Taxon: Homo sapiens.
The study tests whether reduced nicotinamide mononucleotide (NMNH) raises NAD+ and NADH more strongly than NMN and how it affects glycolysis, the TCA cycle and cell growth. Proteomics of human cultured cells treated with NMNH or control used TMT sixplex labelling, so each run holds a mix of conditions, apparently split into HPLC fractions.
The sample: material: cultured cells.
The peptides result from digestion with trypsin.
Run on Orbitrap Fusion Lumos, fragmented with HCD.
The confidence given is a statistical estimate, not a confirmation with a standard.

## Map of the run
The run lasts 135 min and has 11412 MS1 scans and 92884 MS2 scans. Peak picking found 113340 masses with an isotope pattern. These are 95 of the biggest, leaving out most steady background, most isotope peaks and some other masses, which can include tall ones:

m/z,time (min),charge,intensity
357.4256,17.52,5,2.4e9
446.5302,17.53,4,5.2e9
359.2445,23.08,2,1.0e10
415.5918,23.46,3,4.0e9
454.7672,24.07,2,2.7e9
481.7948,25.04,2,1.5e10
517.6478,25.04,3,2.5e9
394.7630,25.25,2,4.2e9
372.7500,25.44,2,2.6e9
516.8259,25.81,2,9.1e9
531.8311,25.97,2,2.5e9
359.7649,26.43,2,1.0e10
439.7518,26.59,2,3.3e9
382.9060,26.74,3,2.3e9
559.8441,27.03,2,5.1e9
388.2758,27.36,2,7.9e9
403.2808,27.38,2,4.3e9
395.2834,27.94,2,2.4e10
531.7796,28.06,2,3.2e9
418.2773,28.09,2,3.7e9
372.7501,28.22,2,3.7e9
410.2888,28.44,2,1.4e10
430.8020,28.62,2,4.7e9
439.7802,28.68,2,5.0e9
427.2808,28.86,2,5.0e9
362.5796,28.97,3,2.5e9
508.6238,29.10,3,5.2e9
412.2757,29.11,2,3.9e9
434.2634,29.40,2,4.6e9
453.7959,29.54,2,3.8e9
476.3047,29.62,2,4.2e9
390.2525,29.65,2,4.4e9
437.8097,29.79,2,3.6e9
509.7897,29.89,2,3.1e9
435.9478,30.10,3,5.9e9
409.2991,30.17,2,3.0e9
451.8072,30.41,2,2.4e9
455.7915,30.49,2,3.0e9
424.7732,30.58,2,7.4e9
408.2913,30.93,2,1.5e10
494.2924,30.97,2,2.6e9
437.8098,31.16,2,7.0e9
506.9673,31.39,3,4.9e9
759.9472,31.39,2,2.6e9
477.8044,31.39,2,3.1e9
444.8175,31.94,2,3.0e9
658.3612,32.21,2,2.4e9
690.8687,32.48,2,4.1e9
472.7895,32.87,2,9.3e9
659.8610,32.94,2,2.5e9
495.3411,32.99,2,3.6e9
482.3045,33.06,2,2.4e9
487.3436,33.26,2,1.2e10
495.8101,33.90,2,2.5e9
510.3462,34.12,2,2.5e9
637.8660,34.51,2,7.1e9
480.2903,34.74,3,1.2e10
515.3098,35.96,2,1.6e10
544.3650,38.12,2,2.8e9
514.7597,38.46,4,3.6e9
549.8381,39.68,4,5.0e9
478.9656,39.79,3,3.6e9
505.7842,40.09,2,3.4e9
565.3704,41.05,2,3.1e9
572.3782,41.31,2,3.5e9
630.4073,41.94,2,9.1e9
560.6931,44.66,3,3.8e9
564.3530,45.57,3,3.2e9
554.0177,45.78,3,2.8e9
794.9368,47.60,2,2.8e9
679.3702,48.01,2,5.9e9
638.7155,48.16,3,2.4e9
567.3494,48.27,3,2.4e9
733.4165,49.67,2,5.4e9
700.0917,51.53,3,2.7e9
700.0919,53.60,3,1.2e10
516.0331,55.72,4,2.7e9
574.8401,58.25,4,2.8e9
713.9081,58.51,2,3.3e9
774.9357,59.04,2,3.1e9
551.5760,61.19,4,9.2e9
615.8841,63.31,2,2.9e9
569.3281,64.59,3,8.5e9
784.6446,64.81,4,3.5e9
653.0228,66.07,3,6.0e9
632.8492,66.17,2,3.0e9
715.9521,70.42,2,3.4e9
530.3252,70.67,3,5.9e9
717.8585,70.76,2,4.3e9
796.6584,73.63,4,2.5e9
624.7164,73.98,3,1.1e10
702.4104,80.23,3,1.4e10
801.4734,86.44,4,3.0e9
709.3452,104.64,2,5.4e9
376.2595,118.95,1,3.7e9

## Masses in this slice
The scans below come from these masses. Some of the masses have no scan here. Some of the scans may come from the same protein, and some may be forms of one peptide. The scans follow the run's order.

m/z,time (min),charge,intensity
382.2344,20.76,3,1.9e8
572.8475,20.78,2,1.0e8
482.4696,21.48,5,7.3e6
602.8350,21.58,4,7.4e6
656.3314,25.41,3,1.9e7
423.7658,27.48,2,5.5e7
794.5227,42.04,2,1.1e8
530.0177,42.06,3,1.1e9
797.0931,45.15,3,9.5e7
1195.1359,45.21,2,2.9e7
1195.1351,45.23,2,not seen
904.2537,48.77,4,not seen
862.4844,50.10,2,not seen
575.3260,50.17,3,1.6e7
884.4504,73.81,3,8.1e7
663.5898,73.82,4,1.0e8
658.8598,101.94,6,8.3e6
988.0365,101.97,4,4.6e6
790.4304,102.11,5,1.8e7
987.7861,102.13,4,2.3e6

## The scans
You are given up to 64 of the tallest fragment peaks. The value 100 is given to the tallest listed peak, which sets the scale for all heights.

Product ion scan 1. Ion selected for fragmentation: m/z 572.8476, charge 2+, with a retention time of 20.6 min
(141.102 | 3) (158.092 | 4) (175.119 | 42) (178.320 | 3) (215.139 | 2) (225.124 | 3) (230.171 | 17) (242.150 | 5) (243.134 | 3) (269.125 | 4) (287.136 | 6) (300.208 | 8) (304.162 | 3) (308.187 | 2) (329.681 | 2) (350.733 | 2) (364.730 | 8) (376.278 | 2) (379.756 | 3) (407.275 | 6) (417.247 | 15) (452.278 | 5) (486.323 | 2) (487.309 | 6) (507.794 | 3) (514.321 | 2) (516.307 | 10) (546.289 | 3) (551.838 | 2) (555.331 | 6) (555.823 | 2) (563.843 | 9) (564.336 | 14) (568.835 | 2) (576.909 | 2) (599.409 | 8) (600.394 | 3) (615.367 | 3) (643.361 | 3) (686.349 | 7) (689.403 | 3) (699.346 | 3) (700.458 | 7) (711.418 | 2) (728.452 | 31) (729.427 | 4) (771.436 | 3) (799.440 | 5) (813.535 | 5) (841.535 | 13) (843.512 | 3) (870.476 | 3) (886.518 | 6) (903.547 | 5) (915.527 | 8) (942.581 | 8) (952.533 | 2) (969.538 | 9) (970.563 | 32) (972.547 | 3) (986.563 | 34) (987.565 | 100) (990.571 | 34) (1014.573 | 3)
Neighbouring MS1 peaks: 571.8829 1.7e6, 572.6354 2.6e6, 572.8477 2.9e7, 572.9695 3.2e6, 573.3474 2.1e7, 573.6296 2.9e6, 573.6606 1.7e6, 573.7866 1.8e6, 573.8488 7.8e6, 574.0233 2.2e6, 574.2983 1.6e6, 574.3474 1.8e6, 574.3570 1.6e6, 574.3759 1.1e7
Ranked matches:
1. LQK(+229.16)EIER (confidence 0.95)
Peak annotations:
y1	175.119
y2	304.162
y3	417.247
y4	546.289
y5	903.547
y5 2+	452.278
y6 2+	516.307
b2	242.150
b3	599.409
b4	728.452
b4 2+	364.730
b5	841.535
y1-NH3	158.092
y2-NH3	287.136
y5-NH3	886.518
y6-NH3	1014.573
y6-NH3 2+	507.794
b2-NH3	225.124
a4	700.458
precursor-H2O 2+	563.843
precursor-NH3 2+	564.336
int(EI-CO)	215.139
int(EI)	243.134
int(QK(+229.16))	486.323
int(K(+229.16)E)	487.309
int(K(+229.16)EI)	600.394
int(QK(+229.16)E)	615.367
cleaved tag	230.171

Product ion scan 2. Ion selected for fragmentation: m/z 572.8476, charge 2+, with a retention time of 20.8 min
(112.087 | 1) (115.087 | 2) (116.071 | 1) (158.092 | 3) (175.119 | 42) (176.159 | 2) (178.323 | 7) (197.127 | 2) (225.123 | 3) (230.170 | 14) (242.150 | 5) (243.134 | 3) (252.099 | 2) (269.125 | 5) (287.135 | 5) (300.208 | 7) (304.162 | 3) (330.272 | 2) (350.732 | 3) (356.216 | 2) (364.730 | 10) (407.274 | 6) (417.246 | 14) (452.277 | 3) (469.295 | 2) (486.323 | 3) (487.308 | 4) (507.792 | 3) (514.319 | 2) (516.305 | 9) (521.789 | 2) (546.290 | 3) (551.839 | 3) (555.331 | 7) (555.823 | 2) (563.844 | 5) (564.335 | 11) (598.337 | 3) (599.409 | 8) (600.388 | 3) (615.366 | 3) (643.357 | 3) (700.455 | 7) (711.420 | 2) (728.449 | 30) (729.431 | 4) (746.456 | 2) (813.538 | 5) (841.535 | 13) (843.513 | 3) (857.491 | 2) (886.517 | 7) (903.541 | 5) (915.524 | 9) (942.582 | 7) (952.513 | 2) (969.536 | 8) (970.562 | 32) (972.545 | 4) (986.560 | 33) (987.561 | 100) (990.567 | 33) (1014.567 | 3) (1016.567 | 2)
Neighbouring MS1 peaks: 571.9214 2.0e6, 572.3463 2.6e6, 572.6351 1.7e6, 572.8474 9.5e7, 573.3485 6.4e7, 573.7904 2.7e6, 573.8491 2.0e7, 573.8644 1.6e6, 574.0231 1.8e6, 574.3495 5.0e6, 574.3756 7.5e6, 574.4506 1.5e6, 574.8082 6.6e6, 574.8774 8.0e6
Same precursor as scan 1 and at about the same time. The peaks in common include that scan's b5, y1, y2, y3, y4, y5, y5 2+ and y6 2+.
Ranked matches:
1. LQK(+229.16)EIER (confidence 0.95)
Peak annotations:
y1	175.119
y2	304.162
y3	417.246
y4	546.290
y5	903.541
y5 2+	452.277
y6 2+	516.305
b2	242.150
b3	599.409
b4	728.449
b4 2+	364.730
b5	841.535
y1-NH3	158.092
y2-NH3	287.135
y5-NH3	886.517
y6-NH3 2+	507.792
b2-NH3	225.123
b4-NH3	711.420
b4-NH3 2+	356.216
a4	700.455
a5	813.538
precursor-H2O 2+	563.844
precursor-NH3 2+	564.335
int(EI)	243.134
int(K(+229.16)E-H2O)	469.295
int(QK(+229.16))	486.323
int(K(+229.16)E)	487.308
int(K(+229.16)EI)	600.388
int(QK(+229.16)E)	615.366
int(K(+229.16)EIE)	729.431
imm R-NH3	112.087
cleaved tag	230.170

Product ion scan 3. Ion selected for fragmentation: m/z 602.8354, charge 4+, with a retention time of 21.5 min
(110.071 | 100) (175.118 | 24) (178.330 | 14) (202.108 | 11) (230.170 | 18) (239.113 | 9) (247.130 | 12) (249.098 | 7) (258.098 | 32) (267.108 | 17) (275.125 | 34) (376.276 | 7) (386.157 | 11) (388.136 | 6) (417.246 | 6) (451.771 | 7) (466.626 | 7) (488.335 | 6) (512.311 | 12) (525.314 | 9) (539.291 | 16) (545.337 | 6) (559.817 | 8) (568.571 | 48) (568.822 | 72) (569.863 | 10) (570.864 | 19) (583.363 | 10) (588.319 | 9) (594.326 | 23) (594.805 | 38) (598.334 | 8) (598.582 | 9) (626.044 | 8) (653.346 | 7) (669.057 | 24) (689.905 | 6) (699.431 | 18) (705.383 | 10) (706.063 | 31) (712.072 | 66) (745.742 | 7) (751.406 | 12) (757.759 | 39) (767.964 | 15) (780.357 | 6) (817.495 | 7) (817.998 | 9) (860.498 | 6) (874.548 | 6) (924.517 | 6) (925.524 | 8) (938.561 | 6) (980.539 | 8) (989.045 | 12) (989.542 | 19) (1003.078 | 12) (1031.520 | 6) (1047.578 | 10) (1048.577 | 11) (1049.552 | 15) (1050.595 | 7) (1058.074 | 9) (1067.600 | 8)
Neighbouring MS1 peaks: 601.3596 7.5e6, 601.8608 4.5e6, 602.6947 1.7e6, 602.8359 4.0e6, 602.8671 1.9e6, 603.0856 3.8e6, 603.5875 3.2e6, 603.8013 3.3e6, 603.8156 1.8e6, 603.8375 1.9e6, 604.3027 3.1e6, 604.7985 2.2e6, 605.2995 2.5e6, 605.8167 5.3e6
Ranked matches:
1. HHEEEIVHHK(+229.16)K(+229.16)EIER (confidence 0.99)
Peak annotations:
y1	175.118
y3	417.246
y7 2+	699.431
y7 3+	466.626
y8 2+	767.964
y8 3+	512.311
y9 2+	817.495
y9 3+	545.337
y11 2+	938.561
y11 3+	626.044
y12 2+	1003.078
y12 3+	669.057
y13 2+	1067.600
y13 3+	712.072
y14 3+	757.759
y14 4+	568.571
b2	275.125
b4 2+	267.108
b3-H2O	386.157
a2	247.130
precursor-H2O 4+	598.334
precursor-NH3 4+	598.582
int(EEE)	388.136
imm H	110.071
cleaved tag	230.170
y14 4+ isotope	568.822
y9 2+ isotope	817.998

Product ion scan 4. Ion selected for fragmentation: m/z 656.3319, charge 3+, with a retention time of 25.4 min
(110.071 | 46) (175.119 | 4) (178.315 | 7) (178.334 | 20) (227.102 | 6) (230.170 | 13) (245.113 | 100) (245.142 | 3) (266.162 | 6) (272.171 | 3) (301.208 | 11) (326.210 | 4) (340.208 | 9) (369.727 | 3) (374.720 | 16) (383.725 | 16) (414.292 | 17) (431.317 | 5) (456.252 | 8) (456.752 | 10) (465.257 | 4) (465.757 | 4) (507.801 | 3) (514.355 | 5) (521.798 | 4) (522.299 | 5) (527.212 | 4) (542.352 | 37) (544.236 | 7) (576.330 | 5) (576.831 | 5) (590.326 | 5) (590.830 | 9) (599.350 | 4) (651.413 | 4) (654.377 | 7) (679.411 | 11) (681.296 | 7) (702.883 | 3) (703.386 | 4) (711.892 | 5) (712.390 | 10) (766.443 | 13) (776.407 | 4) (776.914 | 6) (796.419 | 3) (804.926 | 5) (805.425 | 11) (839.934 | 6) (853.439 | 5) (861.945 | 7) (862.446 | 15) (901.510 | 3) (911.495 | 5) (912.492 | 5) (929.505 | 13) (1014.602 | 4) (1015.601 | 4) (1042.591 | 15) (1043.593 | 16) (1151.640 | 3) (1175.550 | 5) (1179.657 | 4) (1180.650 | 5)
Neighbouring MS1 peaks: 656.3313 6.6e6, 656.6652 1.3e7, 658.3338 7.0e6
Ranked matches:
1. ALQHSYLHK(+229.16)DEGNPE (confidence 0.65)
Peak annotations:
y2	245.113
b9 2+	654.377
b10 2+	711.892
b11 2+	776.407
b12 2+	804.926
b13 2+	861.945
y2-H2O	227.102
y5-H2O	527.212
b10-H2O 2+	702.883
b10-NH3 2+	703.386
b12-NH3 2+	796.419
b13-NH3 2+	853.439
imm H	110.071
cleaved tag	230.170
b11 2+ isotope	776.914

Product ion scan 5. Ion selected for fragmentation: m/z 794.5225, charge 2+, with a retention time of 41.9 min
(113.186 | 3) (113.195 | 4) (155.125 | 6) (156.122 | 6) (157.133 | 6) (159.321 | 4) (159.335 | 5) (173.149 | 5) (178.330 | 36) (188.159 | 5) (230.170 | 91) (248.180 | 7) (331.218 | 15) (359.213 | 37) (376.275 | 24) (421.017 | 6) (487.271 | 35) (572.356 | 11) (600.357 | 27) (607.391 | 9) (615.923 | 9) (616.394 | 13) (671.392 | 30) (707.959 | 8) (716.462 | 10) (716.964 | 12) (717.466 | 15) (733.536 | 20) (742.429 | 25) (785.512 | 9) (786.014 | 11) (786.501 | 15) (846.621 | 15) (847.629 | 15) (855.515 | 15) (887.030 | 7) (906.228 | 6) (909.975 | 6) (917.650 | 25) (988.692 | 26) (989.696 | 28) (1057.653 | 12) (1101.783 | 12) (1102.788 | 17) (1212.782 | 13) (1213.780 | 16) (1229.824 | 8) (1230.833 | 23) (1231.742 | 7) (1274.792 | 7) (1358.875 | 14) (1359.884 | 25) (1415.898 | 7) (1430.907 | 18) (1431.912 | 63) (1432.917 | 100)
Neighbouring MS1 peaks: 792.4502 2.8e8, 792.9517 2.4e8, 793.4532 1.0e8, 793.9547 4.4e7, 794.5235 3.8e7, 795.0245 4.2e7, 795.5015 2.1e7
Ranked matches:
1. (+229.16)-EQLAALK(+229.16)K(+229.16) (confidence 0.99)
Peak annotations:
y1	376.275
y2	733.536
y3	846.621
y4	917.650
y5	988.692
y6	1101.783
y7	1229.824
b1	359.213
b2	487.271
b3	600.357
b4	671.392
b5	742.429
b6	855.515
b7	1212.782
a1	331.218
a3	572.356
precursor-H2O 2+	785.512
precursor-NH3 2+	786.014
cleaved tag	230.170
y3 isotope	847.629
y5 isotope	989.696
b7 isotope	1213.780

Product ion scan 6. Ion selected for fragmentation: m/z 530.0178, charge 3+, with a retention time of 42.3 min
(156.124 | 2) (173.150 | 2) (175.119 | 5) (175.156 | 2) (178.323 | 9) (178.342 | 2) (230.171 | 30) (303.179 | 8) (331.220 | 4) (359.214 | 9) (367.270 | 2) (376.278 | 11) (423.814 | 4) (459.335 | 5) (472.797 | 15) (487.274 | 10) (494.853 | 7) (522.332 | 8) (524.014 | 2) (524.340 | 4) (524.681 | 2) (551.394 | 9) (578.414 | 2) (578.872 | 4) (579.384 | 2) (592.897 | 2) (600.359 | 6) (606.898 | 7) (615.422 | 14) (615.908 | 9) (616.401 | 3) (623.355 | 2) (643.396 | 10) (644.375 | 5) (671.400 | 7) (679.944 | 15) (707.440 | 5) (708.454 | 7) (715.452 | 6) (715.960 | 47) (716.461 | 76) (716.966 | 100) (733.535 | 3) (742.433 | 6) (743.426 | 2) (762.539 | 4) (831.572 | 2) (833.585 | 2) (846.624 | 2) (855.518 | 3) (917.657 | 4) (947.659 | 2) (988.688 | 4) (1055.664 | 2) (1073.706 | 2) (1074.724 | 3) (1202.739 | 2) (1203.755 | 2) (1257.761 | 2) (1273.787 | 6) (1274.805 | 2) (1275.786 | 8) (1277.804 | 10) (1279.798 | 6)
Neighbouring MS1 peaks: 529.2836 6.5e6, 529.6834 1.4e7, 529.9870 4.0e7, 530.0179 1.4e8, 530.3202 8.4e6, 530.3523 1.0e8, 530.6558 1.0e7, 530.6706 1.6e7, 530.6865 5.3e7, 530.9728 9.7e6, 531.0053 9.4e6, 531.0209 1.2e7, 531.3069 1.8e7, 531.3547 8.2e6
Same neutral mass as scan 5, in a different charge state and at about the same time. Recurring here: scan 5's b4, b5, b6, y1, y2, y3, y4 and y5.
Ranked matches:
1. (+229.16)-EQLAALK(+229.16)K(+229.16) (confidence 0.99)
Peak annotations:
y1	376.278
y2	733.535
y2 2+	367.270
y3	846.624
y3 2+	423.814
y4	917.657
y4 2+	459.335
y5	988.688
y5 2+	494.853
y6 2+	551.394
y7 2+	615.422
b1	359.214
b2	487.274
b3	600.359
b4	671.400
b5	742.433
b6	855.518
b7 2+	606.898
a1	331.220
a4	643.396
precursor-H2O 3+	524.014
precursor-NH3 3+	524.340
cleaved tag	230.171

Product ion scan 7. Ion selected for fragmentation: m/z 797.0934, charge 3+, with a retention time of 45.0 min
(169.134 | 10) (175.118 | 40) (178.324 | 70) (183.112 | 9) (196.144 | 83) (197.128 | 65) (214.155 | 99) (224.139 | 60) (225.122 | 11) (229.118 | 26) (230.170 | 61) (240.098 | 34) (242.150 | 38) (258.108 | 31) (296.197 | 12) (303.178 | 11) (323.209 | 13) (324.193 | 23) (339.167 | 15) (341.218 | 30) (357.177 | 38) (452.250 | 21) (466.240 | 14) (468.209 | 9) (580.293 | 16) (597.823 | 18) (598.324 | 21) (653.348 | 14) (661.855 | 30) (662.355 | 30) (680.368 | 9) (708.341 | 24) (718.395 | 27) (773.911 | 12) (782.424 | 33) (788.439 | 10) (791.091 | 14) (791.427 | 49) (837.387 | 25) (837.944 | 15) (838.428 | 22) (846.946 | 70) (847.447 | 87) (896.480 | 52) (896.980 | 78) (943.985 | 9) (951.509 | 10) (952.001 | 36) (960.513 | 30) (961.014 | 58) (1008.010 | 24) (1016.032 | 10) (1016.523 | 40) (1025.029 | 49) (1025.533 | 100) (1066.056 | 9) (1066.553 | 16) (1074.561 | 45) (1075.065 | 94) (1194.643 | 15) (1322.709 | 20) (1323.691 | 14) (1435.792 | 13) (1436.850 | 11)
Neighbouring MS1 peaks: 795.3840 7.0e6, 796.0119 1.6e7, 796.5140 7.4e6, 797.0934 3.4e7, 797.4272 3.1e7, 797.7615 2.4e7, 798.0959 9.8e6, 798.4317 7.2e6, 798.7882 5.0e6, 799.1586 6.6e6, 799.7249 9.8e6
Ranked matches:
1. QLVEQVEQIQK(+229.16)EQNYQR (confidence 0.99)
Peak annotations:
y1	175.118
y2	303.178
y3	466.240
y5	708.341
y6	837.387
y7	1194.643
y7 2+	597.823
y8	1322.709
y8 2+	661.855
y9	1435.792
y9 2+	718.395
y10 2+	782.424
y11 2+	846.946
y12 2+	896.480
y13 2+	960.513
y14 2+	1025.029
y15 2+	1074.561
b2	242.150
b3	341.218
b5	598.324
y10-NH3 2+	773.911
y11-H2O 2+	837.944
y11-NH3 2+	838.428
y13-H2O 2+	951.509
y13-NH3 2+	952.001
y14-H2O 2+	1016.032
y14-NH3 2+	1016.523
y15-NH3 2+	1066.056
b2-H2O	224.139
b2-NH3	225.122
b3-H2O	323.209
b3-NH3	324.193
b4-H2O	452.250
b13-NH3 2+	896.980
a2	214.155
precursor-H2O 3+	791.091
int(VE)	229.118
int(EQ-H2O)	240.098
int(EQ)	258.108
int(VEQ-H2O)	339.167
int(VEQ)	357.177
cleaved tag	230.170
y8 2+ isotope	662.355
y11 2+ isotope	847.447
y13 2+ isotope	961.014
y14 2+ isotope	1025.533
y15-NH3 2+ isotope	1066.553
y15 2+ isotope	1075.065

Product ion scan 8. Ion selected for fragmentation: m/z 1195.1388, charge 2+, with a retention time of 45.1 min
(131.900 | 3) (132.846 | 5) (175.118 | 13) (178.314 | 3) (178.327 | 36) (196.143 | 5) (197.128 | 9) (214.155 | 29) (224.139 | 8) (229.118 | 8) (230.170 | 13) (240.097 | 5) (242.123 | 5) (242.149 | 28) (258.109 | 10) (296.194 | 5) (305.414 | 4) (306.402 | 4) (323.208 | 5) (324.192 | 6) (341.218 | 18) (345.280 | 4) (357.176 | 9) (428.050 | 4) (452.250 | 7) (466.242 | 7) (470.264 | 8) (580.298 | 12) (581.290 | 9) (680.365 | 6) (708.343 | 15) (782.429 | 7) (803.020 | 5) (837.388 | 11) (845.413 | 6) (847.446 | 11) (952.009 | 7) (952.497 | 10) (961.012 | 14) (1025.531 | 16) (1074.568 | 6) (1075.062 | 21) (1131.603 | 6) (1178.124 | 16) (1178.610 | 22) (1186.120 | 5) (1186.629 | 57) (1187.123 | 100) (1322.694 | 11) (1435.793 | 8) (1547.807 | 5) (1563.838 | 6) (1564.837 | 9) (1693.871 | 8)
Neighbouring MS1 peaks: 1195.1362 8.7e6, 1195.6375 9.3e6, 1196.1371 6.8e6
The same neutral mass as scan 7, at another charge and at about the same time. The peaks in common include scan 7's y1, y3, y5, y6, y8, y9, y10 2+ and y15 2+.
Ranked matches:
1. QLVEQVEQIQK(+229.16)EQNYQR (confidence 0.99)
Peak annotations:
y1	175.118
y3	466.242
y5	708.343
y6	837.388
y8	1322.694
y9	1435.793
y10	1563.838
y10 2+	782.429
y15 2+	1074.568
b2	242.149
b3	341.218
b4	470.264
y13-NH3 2+	952.009
b2-H2O	224.139
b3-H2O	323.208
b3-NH3	324.192
b4-H2O	452.250
b5-H2O	580.298
b5-NH3	581.290
b6-NH3	680.365
b10-NH3	1178.610
a2	214.155
precursor-H2O 2+	1186.120
precursor-NH3 2+	1186.629
int(VE)	229.118
int(EQ-H2O)	240.097
int(EQ)	258.109
int(VEQ)	357.176
cleaved tag	230.170
precursor-NH3 2+ isotope	1187.123
y10 isotope	1564.837

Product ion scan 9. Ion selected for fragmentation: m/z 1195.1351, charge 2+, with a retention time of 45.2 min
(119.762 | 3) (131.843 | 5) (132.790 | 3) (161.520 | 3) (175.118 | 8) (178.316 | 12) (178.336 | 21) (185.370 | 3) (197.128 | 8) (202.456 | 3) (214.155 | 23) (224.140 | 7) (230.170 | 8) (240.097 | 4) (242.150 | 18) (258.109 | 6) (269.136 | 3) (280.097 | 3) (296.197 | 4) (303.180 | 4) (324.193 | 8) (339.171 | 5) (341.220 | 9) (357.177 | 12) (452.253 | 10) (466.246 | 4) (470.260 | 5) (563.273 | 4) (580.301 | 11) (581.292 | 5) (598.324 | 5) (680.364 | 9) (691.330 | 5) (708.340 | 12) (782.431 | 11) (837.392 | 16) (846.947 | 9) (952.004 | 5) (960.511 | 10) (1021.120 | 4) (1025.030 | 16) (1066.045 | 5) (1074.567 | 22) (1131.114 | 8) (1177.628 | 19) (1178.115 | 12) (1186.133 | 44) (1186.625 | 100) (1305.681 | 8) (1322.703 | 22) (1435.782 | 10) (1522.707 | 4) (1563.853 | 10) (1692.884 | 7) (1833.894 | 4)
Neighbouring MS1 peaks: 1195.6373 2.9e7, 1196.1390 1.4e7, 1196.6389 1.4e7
Same neutral mass as scan 7, in a different charge state and at about the same time. Shared peaks include scan 7's y6, y8, y9, y10 2+, y11 2+, y13 2+, y14 2+ and y15 2+.
Ranked matches:
1. QLVEQVEQIQK(+229.16)EQNYQR (confidence 0.99)
Peak annotations:
y1	175.118
y2	303.180
y3	466.246
y5	708.340
y6	837.392
y8	1322.703
y9	1435.782
y10	1563.853
y10 2+	782.431
y11	1692.884
y11 2+	846.947
y13 2+	960.511
y14 2+	1025.030
y15 2+	1074.567
y16 2+	1131.114
b2	242.150
b3	341.220
b4	470.260
b5	598.324
y8-NH3	1305.681
y13-NH3 2+	952.004
y15-NH3 2+	1066.045
b2-H2O	224.140
b3-NH3	324.193
b4-H2O	452.253
b5-H2O	580.301
b5-NH3	581.292
b6-NH3	680.364
b10-H2O	1177.628
a2	214.155
precursor-H2O 2+	1186.133
precursor-NH3 2+	1186.625
int(EQ-H2O)	240.097
int(EQ)	258.109
int(VEQ)	357.177
cleaved tag	230.170

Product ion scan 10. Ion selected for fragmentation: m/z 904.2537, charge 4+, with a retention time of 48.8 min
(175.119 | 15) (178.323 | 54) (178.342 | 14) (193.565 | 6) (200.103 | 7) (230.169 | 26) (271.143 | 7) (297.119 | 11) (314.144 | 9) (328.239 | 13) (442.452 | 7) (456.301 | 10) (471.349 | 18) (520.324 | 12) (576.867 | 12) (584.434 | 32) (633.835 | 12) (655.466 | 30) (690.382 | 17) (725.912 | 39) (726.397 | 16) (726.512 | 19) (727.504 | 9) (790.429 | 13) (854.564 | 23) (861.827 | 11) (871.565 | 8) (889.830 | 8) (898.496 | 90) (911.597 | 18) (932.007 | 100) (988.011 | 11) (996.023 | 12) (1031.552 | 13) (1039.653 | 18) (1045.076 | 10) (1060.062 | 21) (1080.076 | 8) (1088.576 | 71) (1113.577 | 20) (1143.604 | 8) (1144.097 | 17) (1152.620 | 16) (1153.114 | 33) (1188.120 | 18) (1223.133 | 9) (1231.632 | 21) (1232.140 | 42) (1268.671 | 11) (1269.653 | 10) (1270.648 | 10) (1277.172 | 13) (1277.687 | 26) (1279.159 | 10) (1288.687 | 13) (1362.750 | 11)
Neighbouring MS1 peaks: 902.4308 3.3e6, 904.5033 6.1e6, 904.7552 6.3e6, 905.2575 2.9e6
Ranked matches:
1. K(+229.16)ILAAQGQLSAQGGAQPSVEAPAAPRPTATQLTR (confidence 0.99)
Peak annotations:
y1	175.119
y7	790.429
y13 2+	690.382
y14 2+	725.912
y18 2+	932.007
y19 2+	996.023
y20 2+	1031.552
y21 2+	1060.062
y22 2+	1088.576
y23 2+	1152.620
y24 2+	1188.120
y25 2+	1231.632
b2	471.349
b3	584.434
b4	655.466
b4 2+	328.239
b5	726.512
b6	854.564
b7	911.597
b7 2+	456.301
b8	1039.653
b8 2+	520.324
b9 2+	576.867
y13-NH3	1362.750
y22-NH3 2+	1080.076
y23-H2O 2+	1143.604
y23-NH3 2+	1144.097
y25-NH3 2+	1223.133
y26-H2O 2+	1279.159
b25-NH3 2+	1277.687
int(AQ)	200.103
int(QGQ)	314.144
cleaved tag	230.169
y23 2+ isotope	1153.114
y25 2+ isotope	1232.140

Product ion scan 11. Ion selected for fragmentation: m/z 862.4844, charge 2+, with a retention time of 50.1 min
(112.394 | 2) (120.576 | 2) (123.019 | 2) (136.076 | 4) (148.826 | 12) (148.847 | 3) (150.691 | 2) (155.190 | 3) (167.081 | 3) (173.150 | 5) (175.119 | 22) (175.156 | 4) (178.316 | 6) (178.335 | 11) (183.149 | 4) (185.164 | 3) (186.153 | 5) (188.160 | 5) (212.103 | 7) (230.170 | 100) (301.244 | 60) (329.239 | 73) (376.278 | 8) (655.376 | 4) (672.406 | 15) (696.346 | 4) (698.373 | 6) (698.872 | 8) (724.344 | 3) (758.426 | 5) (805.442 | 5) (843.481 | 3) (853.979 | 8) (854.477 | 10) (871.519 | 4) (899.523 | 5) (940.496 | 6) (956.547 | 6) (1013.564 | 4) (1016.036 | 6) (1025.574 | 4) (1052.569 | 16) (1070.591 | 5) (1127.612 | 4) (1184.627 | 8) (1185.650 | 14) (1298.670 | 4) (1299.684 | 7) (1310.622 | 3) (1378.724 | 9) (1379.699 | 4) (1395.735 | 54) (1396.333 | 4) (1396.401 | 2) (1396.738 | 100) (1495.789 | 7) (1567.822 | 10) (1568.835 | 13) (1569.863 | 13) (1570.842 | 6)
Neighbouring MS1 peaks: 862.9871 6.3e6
Ranked matches:
1. (+229.16)-VPNGGGGGGGLPISTVR (confidence 0.99)
Peak annotations:
y1	175.119
y6	672.406
y9	899.523
y10	956.547
y11	1013.564
y12	1070.591
y13	1127.612
y14	1184.627
y15	1298.670
y16	1395.735
y16 2+	698.373
b1	329.239
b11	1052.569
y6-NH3	655.376
y16-NH3	1378.724
a1	301.244
precursor-NH3 2+	853.979
int(PN)	212.103
cleaved tag	230.170
y16 2+ isotope	698.872
precursor-NH3 2+ isotope	854.477

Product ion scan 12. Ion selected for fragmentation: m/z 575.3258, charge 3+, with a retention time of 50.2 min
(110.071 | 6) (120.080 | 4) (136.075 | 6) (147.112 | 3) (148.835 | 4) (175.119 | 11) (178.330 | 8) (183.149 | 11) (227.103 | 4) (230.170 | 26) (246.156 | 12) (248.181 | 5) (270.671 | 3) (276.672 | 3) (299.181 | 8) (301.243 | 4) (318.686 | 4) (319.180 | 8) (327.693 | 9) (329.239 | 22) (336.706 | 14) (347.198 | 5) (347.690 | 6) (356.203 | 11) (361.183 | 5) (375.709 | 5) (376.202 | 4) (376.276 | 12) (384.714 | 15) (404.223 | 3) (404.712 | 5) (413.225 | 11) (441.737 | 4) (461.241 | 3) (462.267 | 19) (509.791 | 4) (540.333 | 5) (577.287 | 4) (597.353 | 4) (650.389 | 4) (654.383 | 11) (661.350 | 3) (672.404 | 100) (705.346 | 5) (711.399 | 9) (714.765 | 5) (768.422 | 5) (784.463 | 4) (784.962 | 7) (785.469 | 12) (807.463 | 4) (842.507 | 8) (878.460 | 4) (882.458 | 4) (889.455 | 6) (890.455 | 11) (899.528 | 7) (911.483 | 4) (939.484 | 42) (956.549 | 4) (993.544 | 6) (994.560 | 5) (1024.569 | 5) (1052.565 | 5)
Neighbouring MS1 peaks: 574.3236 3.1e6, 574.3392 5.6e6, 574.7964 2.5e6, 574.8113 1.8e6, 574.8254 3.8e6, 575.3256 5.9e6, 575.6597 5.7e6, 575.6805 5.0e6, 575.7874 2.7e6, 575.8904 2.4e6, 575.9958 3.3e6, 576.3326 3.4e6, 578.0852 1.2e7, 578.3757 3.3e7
Same neutral mass as scan 11, in a different charge state and at about the same time. The peaks in common include scan 11's b1, b11, y1, y6, y9 and y10.
Ranked matches:
1. (+229.16)-VPNGGGGGGGLPISTVR (confidence 0.99)
Peak annotations:
y1	175.119
y4	462.267
y6	672.404
y6 2+	336.706
y8	842.507
y9	899.528
y10	956.549
b1	329.239
b3	540.333
b4	597.353
b5	654.383
b6	711.399
b7	768.422
b9	882.458
b10	939.484
b11	1052.565
a1	301.243
a10	911.483
a11	1024.569
cleaved tag	230.170

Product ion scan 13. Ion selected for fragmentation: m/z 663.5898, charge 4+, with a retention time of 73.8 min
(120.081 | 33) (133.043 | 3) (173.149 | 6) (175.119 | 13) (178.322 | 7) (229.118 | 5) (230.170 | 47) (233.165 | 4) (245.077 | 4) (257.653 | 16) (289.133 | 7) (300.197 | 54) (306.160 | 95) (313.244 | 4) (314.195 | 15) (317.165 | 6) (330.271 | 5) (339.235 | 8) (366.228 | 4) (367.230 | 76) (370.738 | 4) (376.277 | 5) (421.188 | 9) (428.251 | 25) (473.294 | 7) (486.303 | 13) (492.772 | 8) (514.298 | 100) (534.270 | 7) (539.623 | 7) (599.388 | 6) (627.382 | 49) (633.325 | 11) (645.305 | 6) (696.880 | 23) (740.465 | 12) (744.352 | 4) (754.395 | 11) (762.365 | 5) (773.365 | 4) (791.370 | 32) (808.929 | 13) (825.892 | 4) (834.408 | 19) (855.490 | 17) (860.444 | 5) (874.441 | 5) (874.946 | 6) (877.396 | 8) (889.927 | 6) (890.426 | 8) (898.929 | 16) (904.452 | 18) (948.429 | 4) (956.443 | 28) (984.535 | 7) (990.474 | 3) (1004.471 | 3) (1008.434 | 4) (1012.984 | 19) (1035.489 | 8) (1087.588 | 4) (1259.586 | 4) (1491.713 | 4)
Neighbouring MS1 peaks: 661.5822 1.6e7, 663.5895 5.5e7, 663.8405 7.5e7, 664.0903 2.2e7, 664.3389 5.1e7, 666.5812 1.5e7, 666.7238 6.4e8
Ranked matches:
1. (+229.16)-HFILDEC(+57.02)DK(+229.16)MLEQLDMR (confidence 0.99)
Peak annotations:
y1	175.119
y2	306.160
y3	421.188
y4	534.270
y6	791.370
y7	904.452
y8	1035.489
y9 2+	696.880
y10 2+	754.395
y11 2+	834.408
y12 2+	898.929
y13 2+	956.443
y14 2+	1012.984
b1	367.230
b2	514.298
b2 2+	257.653
b3	627.382
b3 2+	314.195
b4	740.465
b4 2+	370.738
b5	855.490
b5 2+	428.251
b6	984.535
b6 2+	492.772
b8	1259.586
b9 2+	808.929
b9 3+	539.623
b10 2+	874.441
y2-NH3	289.133
y5-NH3	645.305
y6-H2O	773.365
y11-NH3 2+	825.892
y12-H2O 2+	889.927
y12-NH3 2+	890.426
y14-NH3 2+	1004.471
a1	339.235
a2	486.303
a3	599.388
int(LD)	229.118
int(DE)	245.077
int(DK(+229.16))	473.294
int(C(+57.02)DK(+229.16))	633.325
int(EC(+57.02)DK(+229.16))	762.365
imm F	120.081
imm C(cam)	133.043
cleaved tag	230.170
b10 2+ isotope	874.946

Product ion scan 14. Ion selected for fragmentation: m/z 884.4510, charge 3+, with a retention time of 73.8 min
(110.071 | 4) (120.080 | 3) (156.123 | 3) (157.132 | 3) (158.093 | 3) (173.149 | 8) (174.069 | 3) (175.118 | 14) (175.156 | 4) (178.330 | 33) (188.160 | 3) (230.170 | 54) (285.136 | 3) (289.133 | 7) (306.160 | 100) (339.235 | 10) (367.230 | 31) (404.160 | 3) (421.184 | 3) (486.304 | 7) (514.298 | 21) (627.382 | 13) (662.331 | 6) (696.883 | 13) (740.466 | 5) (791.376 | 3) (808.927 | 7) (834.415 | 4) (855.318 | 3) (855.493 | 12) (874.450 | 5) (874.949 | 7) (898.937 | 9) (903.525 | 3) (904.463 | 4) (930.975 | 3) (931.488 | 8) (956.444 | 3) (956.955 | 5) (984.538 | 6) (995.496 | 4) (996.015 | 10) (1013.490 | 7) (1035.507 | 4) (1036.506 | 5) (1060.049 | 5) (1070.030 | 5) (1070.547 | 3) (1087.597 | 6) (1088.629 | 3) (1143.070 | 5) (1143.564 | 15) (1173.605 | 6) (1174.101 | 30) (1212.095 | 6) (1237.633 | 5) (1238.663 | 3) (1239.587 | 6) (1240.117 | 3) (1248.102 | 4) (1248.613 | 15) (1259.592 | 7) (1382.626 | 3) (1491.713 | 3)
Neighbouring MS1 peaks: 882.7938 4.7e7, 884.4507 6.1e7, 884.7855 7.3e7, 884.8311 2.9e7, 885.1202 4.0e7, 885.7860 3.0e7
Same neutral mass as scan 13, at another charge and at about the same time. The peaks in common include scan 13's y3, y6, y7, y8, y9 2+, y11 2+, y12 2+ and y13 2+.
Ranked matches:
1. (+229.16)-HFILDEC(+57.02)DK(+229.16)MLEQLDMR (confidence 0.99)
Peak annotations:
y1	175.118
y2	306.160
y3	421.184
y5	662.331
y6	791.376
y7	904.463
y8	1035.507
y9 2+	696.883
y11 2+	834.415
y12 2+	898.937
y13 2+	956.444
y16 2+	1143.070
b1	367.230
b2	514.298
b3	627.382
b4	740.466
b5	855.493
b6	984.538
b8	1259.592
b9 2+	808.927
b10 2+	874.450
b11 2+	930.975
b12 2+	995.496
b15 2+	1173.605
y1-NH3	158.093
y2-NH3	289.133
y3-NH3	404.160
a1	339.235
a2	486.304
imm H	110.071
imm F	120.080
cleaved tag	230.170
b10 2+ isotope	874.949

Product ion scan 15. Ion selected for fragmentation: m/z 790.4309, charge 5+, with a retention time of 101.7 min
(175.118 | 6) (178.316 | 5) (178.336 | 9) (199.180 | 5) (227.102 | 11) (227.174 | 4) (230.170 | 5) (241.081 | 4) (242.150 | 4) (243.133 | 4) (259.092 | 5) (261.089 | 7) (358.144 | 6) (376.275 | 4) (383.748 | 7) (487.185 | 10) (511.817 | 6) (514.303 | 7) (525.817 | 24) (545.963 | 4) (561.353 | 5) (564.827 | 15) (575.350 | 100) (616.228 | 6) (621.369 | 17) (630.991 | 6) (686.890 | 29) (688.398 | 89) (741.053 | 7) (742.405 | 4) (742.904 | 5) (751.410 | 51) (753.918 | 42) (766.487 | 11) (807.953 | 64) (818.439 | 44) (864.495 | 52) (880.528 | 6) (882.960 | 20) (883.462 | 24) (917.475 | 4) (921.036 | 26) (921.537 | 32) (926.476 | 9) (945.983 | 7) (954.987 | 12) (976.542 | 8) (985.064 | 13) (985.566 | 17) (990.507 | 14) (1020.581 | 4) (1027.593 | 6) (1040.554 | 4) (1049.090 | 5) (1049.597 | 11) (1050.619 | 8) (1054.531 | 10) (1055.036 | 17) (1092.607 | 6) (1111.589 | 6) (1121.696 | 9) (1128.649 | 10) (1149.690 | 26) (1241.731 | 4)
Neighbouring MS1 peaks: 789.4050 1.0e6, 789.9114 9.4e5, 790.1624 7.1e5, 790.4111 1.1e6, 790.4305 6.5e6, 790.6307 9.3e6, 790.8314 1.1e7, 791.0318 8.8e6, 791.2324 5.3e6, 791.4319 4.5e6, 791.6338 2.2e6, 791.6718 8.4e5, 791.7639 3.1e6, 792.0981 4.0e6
Ranked matches:
1. (+229.16)-GPRPVQSVVPEMEESGAQLLLEMLTFNPHK(+229.16)R (confidence 0.99)
Peak annotations:
y1	175.118
y4	766.487
y4 2+	383.748
y5	880.528
y6	1027.593
y6 2+	514.303
y7	1128.649
y7 2+	564.827
y8	1241.731
y8 2+	621.369
y9 2+	686.890
y10 2+	751.410
y11 2+	807.953
y12 2+	864.495
y13 2+	921.036
y14 2+	985.064
y15 2+	1020.581
y16 2+	1049.090
y17 2+	1092.607
b8	1050.619
b8 2+	525.817
b9	1149.690
b9 2+	575.350
b11 2+	688.398
b12 2+	753.918
b13 2+	818.439
b14 2+	882.960
b15 2+	926.476
b16 2+	954.987
b17 2+	990.507
b18 2+	1054.531
y10-H2O 2+	742.405
y10-NH3 2+	742.904
b15-H2O 2+	917.475
b16-H2O 2+	945.983
a9	1121.696
int(LL-CO)	199.180
int(PE)	227.102
int(LL)	227.174
int(EE-H2O)	241.081
int(QL)	242.150
int(LE)	243.133
int(EE)	259.092
int(EM)	261.089
int(PEM)	358.144
int(PEME)	487.185
int(PEMEE)	616.228
cleaved tag	230.170
b14 2+ isotope	883.462
y13 2+ isotope	921.537
y14 2+ isotope	985.566
y16 2+ isotope	1049.597
b18 2+ isotope	1055.036

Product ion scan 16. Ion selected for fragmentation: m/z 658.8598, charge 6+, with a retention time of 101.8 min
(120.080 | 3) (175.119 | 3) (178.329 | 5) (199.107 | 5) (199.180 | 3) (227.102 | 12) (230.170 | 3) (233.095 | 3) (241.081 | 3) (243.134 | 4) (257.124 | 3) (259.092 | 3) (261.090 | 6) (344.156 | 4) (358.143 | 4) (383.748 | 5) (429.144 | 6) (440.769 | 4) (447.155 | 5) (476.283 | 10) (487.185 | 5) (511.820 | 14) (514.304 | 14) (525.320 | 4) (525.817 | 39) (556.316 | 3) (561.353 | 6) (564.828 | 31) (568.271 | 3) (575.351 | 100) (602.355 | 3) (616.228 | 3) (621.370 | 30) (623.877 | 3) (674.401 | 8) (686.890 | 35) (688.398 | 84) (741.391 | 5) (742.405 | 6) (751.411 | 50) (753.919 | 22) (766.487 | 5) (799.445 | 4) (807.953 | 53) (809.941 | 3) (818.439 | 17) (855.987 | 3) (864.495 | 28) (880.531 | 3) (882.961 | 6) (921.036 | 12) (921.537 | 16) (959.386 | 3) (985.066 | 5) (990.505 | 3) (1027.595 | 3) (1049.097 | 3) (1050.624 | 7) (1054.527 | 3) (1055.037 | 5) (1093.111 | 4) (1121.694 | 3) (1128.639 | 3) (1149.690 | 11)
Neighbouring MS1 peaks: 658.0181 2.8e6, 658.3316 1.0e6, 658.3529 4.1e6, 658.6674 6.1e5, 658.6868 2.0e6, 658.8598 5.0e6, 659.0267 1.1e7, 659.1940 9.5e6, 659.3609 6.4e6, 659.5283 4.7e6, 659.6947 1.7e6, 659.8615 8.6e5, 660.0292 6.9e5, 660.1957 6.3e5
The same neutral mass as scan 15, in a different charge state and at about the same time. Recurring here: scan 15's y8 2+, y9 2+, y10 2+, y11 2+, y12 2+, y13 2+, y14 2+ and y16 2+.
Ranked matches:
1. (+229.16)-GPRPVQSVVPEMEESGAQLLLEMLTFNPHK(+229.16)R (confidence 0.99)
Peak annotations:
y1	175.119
y4	766.487
y4 2+	383.748
y5	880.531
y5 2+	440.769
y6	1027.595
y6 2+	514.304
y7	1128.639
y7 2+	564.828
y8 2+	621.370
y9 2+	686.890
y10 2+	751.411
y11 2+	807.953
y12 2+	864.495
y13 2+	921.036
y14 2+	985.066
y16 2+	1049.097
b7 2+	476.283
b8	1050.624
b8 2+	525.817
b9	1149.690
b9 2+	575.351
b10 2+	623.877
b11 2+	688.398
b12 2+	753.919
b13 2+	818.439
b14 2+	882.961
b17 2+	990.505
b18 2+	1054.527
y7-NH3 2+	556.316
y10-H2O 2+	742.405
y11-NH3 2+	799.445
y12-NH3 2+	855.987
a9	1121.694
int(PE-CO)	199.107
int(PE)	227.102
int(EM-CO)	233.095
int(EE-H2O)	241.081
int(LE)	243.134
int(GAQ)	257.124
int(EE)	259.092
int(EM)	261.090
int(SGAQ)	344.156
int(PEM)	358.143
int(PEME)	487.185
int(PEMEE)	616.228
imm F	120.080
cleaved tag	230.170
y13 2+ isotope	921.537
b18 2+ isotope	1055.037

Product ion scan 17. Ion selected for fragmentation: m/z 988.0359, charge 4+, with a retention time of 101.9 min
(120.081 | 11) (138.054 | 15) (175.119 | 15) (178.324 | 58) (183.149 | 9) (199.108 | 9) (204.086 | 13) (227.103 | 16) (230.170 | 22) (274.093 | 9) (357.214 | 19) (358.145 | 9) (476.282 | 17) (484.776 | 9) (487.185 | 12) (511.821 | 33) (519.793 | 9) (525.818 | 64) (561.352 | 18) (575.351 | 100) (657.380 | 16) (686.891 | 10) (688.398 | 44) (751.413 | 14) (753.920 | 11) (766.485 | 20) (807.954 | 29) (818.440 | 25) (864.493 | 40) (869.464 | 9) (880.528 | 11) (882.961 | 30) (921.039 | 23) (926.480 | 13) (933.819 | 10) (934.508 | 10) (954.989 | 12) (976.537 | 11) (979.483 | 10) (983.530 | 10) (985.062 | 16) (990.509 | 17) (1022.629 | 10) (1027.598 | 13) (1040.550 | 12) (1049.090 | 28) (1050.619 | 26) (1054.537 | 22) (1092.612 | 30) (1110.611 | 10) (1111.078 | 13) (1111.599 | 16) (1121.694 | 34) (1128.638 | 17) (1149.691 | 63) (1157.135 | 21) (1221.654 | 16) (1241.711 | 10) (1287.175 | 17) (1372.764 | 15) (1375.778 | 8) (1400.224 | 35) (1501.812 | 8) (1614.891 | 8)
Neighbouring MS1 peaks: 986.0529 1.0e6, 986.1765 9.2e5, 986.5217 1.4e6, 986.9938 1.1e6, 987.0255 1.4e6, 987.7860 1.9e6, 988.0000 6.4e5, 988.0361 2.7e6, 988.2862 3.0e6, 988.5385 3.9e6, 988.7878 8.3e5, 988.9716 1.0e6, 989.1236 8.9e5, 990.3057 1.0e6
Ranked matches:
1. (+229.16)-GPRPVQSVVPEMEESGAQLLLEMLTFNPHK(+229.16)R via the M+1 peak (confidence 0.99)
Peak annotations:
y1	175.119
y4	766.485
y5	880.528
y6	1027.598
y7	1128.638
y9	1372.764
y9 2+	686.891
y10	1501.812
y10 2+	751.413
y11	1614.891
y11 2+	807.954
y12 2+	864.493
y13 2+	921.039
y14 2+	985.062
y16 2+	1049.090
y17 2+	1092.612
y18 2+	1157.135
y19 2+	1221.654
y20 2+	1287.175
y22 2+	1400.224
y22 3+	933.819
b7 2+	476.282
b8	1050.619
b8 2+	525.818
b9	1149.691
b9 2+	575.351
b11	1375.778
b11 2+	688.398
b12 2+	753.920
b13 2+	818.440
b14 2+	882.961
b15 2+	926.480
b16 2+	954.989
b17 2+	990.509
b18 2+	1054.537
b19 2+	1111.078
a8	1022.629
a9	1121.694
precursor-NH3 4+	983.530
int(PE-CO)	199.108
int(PE)	227.103
int(PEM)	358.145
int(PEME)	487.185
imm F	120.081
cleaved tag	230.170

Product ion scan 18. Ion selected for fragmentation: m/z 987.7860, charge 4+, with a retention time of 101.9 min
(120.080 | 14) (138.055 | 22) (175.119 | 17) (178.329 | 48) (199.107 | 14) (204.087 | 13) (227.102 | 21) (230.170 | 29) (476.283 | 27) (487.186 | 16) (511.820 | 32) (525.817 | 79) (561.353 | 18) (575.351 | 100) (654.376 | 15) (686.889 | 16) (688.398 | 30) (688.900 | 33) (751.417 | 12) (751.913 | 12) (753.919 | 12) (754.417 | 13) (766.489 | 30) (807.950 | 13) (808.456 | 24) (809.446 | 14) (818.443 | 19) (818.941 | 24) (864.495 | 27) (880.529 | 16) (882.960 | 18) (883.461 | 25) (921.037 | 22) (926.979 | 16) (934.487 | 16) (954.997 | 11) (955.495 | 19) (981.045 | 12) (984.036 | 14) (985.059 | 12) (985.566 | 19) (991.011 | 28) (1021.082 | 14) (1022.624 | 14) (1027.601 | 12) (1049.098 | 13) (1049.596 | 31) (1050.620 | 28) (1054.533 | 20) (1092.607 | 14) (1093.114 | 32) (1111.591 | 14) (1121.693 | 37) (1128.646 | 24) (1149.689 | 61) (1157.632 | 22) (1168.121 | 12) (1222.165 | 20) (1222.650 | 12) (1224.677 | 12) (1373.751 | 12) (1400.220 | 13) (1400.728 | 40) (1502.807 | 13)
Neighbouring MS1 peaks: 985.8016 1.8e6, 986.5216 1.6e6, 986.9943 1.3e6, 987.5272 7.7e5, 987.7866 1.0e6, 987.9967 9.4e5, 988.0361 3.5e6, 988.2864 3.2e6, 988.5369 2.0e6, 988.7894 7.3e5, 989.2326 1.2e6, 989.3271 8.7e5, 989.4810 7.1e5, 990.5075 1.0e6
Same neutral mass as scan 16, at another charge and at about the same time. Recurring here: scan 16's y7, y9 2+, y10 2+, y11 2+, y12 2+, y13 2+, y14 2+ and y16 2+.
Ranked matches:
1. (+229.16)-GPRPVQSVVPEMEESGAQLLLEMLTFNPHK(+229.16)R (confidence 0.99)
Peak annotations:
y1	175.119
y4	766.489
y5	880.529
y6	1027.601
y7	1128.646
y9 2+	686.889
y10 2+	751.417
y11 2+	807.950
y12 2+	864.495
y13 2+	921.037
y14 2+	985.059
y16 2+	1049.098
y17 2+	1092.607
y22 2+	1400.220
b7 2+	476.283
b8	1050.620
b8 2+	525.817
b9	1149.689
b9 2+	575.351
b11 2+	688.398
b12 2+	753.919
b13 2+	818.443
b14 2+	882.960
b16 2+	954.997
b18 2+	1054.533
a8	1022.624
a9	1121.693
int(PE-CO)	199.107
int(PE)	227.102
int(PEME)	487.186
imm F	120.080
cleaved tag	230.170
b11 2+ isotope	688.900
y10 2+ isotope	751.913
b12 2+ isotope	754.417
y11 2+ isotope	808.456
b13 2+ isotope	818.941
b14 2+ isotope	883.461
b16 2+ isotope	955.495
y14 2+ isotope	985.566
y17 2+ isotope	1093.114
y22 2+ isotope	1400.728

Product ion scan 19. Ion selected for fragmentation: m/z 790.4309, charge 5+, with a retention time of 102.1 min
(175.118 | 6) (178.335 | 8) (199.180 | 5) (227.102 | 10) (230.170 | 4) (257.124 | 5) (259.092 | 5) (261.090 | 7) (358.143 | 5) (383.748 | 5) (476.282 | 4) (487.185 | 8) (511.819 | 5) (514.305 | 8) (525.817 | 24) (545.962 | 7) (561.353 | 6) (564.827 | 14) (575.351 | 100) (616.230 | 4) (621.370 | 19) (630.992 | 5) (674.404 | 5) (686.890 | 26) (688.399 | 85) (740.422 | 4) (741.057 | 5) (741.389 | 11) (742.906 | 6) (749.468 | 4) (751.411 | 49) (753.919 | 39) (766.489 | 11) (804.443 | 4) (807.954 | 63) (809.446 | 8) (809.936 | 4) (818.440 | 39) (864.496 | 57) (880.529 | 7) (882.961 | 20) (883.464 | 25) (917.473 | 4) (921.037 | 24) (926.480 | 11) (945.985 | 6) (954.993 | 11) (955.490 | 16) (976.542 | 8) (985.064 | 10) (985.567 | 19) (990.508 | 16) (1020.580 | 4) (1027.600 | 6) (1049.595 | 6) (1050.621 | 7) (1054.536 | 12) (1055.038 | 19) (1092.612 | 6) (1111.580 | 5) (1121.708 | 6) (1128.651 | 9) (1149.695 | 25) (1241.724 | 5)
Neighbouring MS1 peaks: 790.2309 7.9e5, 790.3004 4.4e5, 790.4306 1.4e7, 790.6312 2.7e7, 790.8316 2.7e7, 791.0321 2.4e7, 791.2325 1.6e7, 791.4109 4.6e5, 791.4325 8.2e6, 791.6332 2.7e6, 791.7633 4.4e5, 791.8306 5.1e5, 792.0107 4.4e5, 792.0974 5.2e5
The same precursor as scan 15 and at about the same time. Recurring here: that scan's y9 2+, y10 2+, y11 2+, y12 2+, y13 2+, y14 2+, y15 2+ and y17 2+.
Ranked matches:
1. (+229.16)-GPRPVQSVVPEMEESGAQLLLEMLTFNPHK(+229.16)R (confidence 0.99)
Peak annotations:
y1	175.118
y4	766.489
y4 2+	383.748
y5	880.529
y6	1027.600
y6 2+	514.305
y7	1128.651
y7 2+	564.827
y8	1241.724
y8 2+	621.370
y9 2+	686.890
y10 2+	751.411
y11 2+	807.954
y12 2+	864.496
y13 2+	921.037
y14 2+	985.064
y15 2+	1020.580
y17 2+	1092.612
b7 2+	476.282
b8	1050.621
b8 2+	525.817
b9	1149.695
b9 2+	575.351
b11 2+	688.399
b12 2+	753.919
b13 2+	818.440
b14 2+	882.961
b15 2+	926.480
b16 2+	954.993
b17 2+	990.508
b18 2+	1054.536
y4-NH3	749.468
b15-H2O 2+	917.473
b16-H2O 2+	945.985
int(PE)	227.102
int(GAQ)	257.124
int(EE)	259.092
int(EM)	261.090
int(PEM)	358.143
int(PEME)	487.185
int(PEMEE)	616.230
cleaved tag	230.170
b14 2+ isotope	883.464
b16 2+ isotope	955.490
y14 2+ isotope	985.567
b18 2+ isotope	1055.038

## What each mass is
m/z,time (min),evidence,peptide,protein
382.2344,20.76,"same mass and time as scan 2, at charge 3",LQK(+229.16)EIER,ATP5IF1 (or a close relative)
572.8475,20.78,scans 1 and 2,LQK(+229.16)EIER,ATP5IF1 (or a close relative)
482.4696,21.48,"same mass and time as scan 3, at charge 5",HHEEEIVHHK(+229.16)K(+229.16)EIER,ATP5IF1
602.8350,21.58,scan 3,HHEEEIVHHK(+229.16)K(+229.16)EIER,ATP5IF1
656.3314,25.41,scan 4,ALQHSYLHK(+229.16)DEGNPE (uncertain),"CDK4, if the peptide is right"
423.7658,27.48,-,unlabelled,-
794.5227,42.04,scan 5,(+229.16)-EQLAALK(+229.16)K(+229.16),ATP5IF1
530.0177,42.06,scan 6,(+229.16)-EQLAALK(+229.16)K(+229.16),ATP5IF1
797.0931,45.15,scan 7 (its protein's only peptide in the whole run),QLVEQVEQIQK(+229.16)EQNYQR,TMED9 (rests on one peptide)
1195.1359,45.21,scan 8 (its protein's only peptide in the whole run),QLVEQVEQIQK(+229.16)EQNYQR,TMED9 (rests on one peptide)
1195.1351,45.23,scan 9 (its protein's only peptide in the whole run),QLVEQVEQIQK(+229.16)EQNYQR,TMED9 (rests on one peptide)
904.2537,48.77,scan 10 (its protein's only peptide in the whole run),K(+229.16)ILAAQGQLSAQGGAQPSVEAPAAPRPTATQLTR,SLC25A22 (rests on one peptide)
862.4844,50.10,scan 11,(+229.16)-VPNGGGGGGGLPISTVR,CDK4
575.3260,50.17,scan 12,(+229.16)-VPNGGGGGGGLPISTVR,CDK4
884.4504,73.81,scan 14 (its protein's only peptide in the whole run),(+229.16)-HFILDEC(+57.02)DK(+229.16)MLEQLDMR,DDX39B (rests on one peptide)
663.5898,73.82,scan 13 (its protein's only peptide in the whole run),(+229.16)-HFILDEC(+57.02)DK(+229.16)MLEQLDMR,DDX39B (rests on one peptide)
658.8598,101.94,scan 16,(+229.16)-GPRPVQSVVPEMEESGAQLLLEMLTFNPHK(+229.16)R,CDK4
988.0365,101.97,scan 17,(+229.16)-GPRPVQSVVPEMEESGAQLLLEMLTFNPHK(+229.16)R via the M+1 peak,CDK4
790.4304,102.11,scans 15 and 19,(+229.16)-GPRPVQSVVPEMEESGAQLLLEMLTFNPHK(+229.16)R,CDK4
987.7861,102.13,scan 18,(+229.16)-GPRPVQSVVPEMEESGAQLLLEMLTFNPHK(+229.16)R,CDK4

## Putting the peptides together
- Scans 1, 2, 3, 5 and 6: 3 peptides of ATPase inhibitor, mitochondrial (ATP5IF1, Q9UII2). These scans cover residues 65-94 of its 106 residues. 1 of the peptides could also come from a close relative.
- Scans 11, 12, 15, 16, 17, 18 and 19: 2 peptides of Cyclin-dependent kinase 4 (CDK4, P11802). These scans cover residues 39-55 and 253-283 of its 303 residues. Scan 4 may belong here too.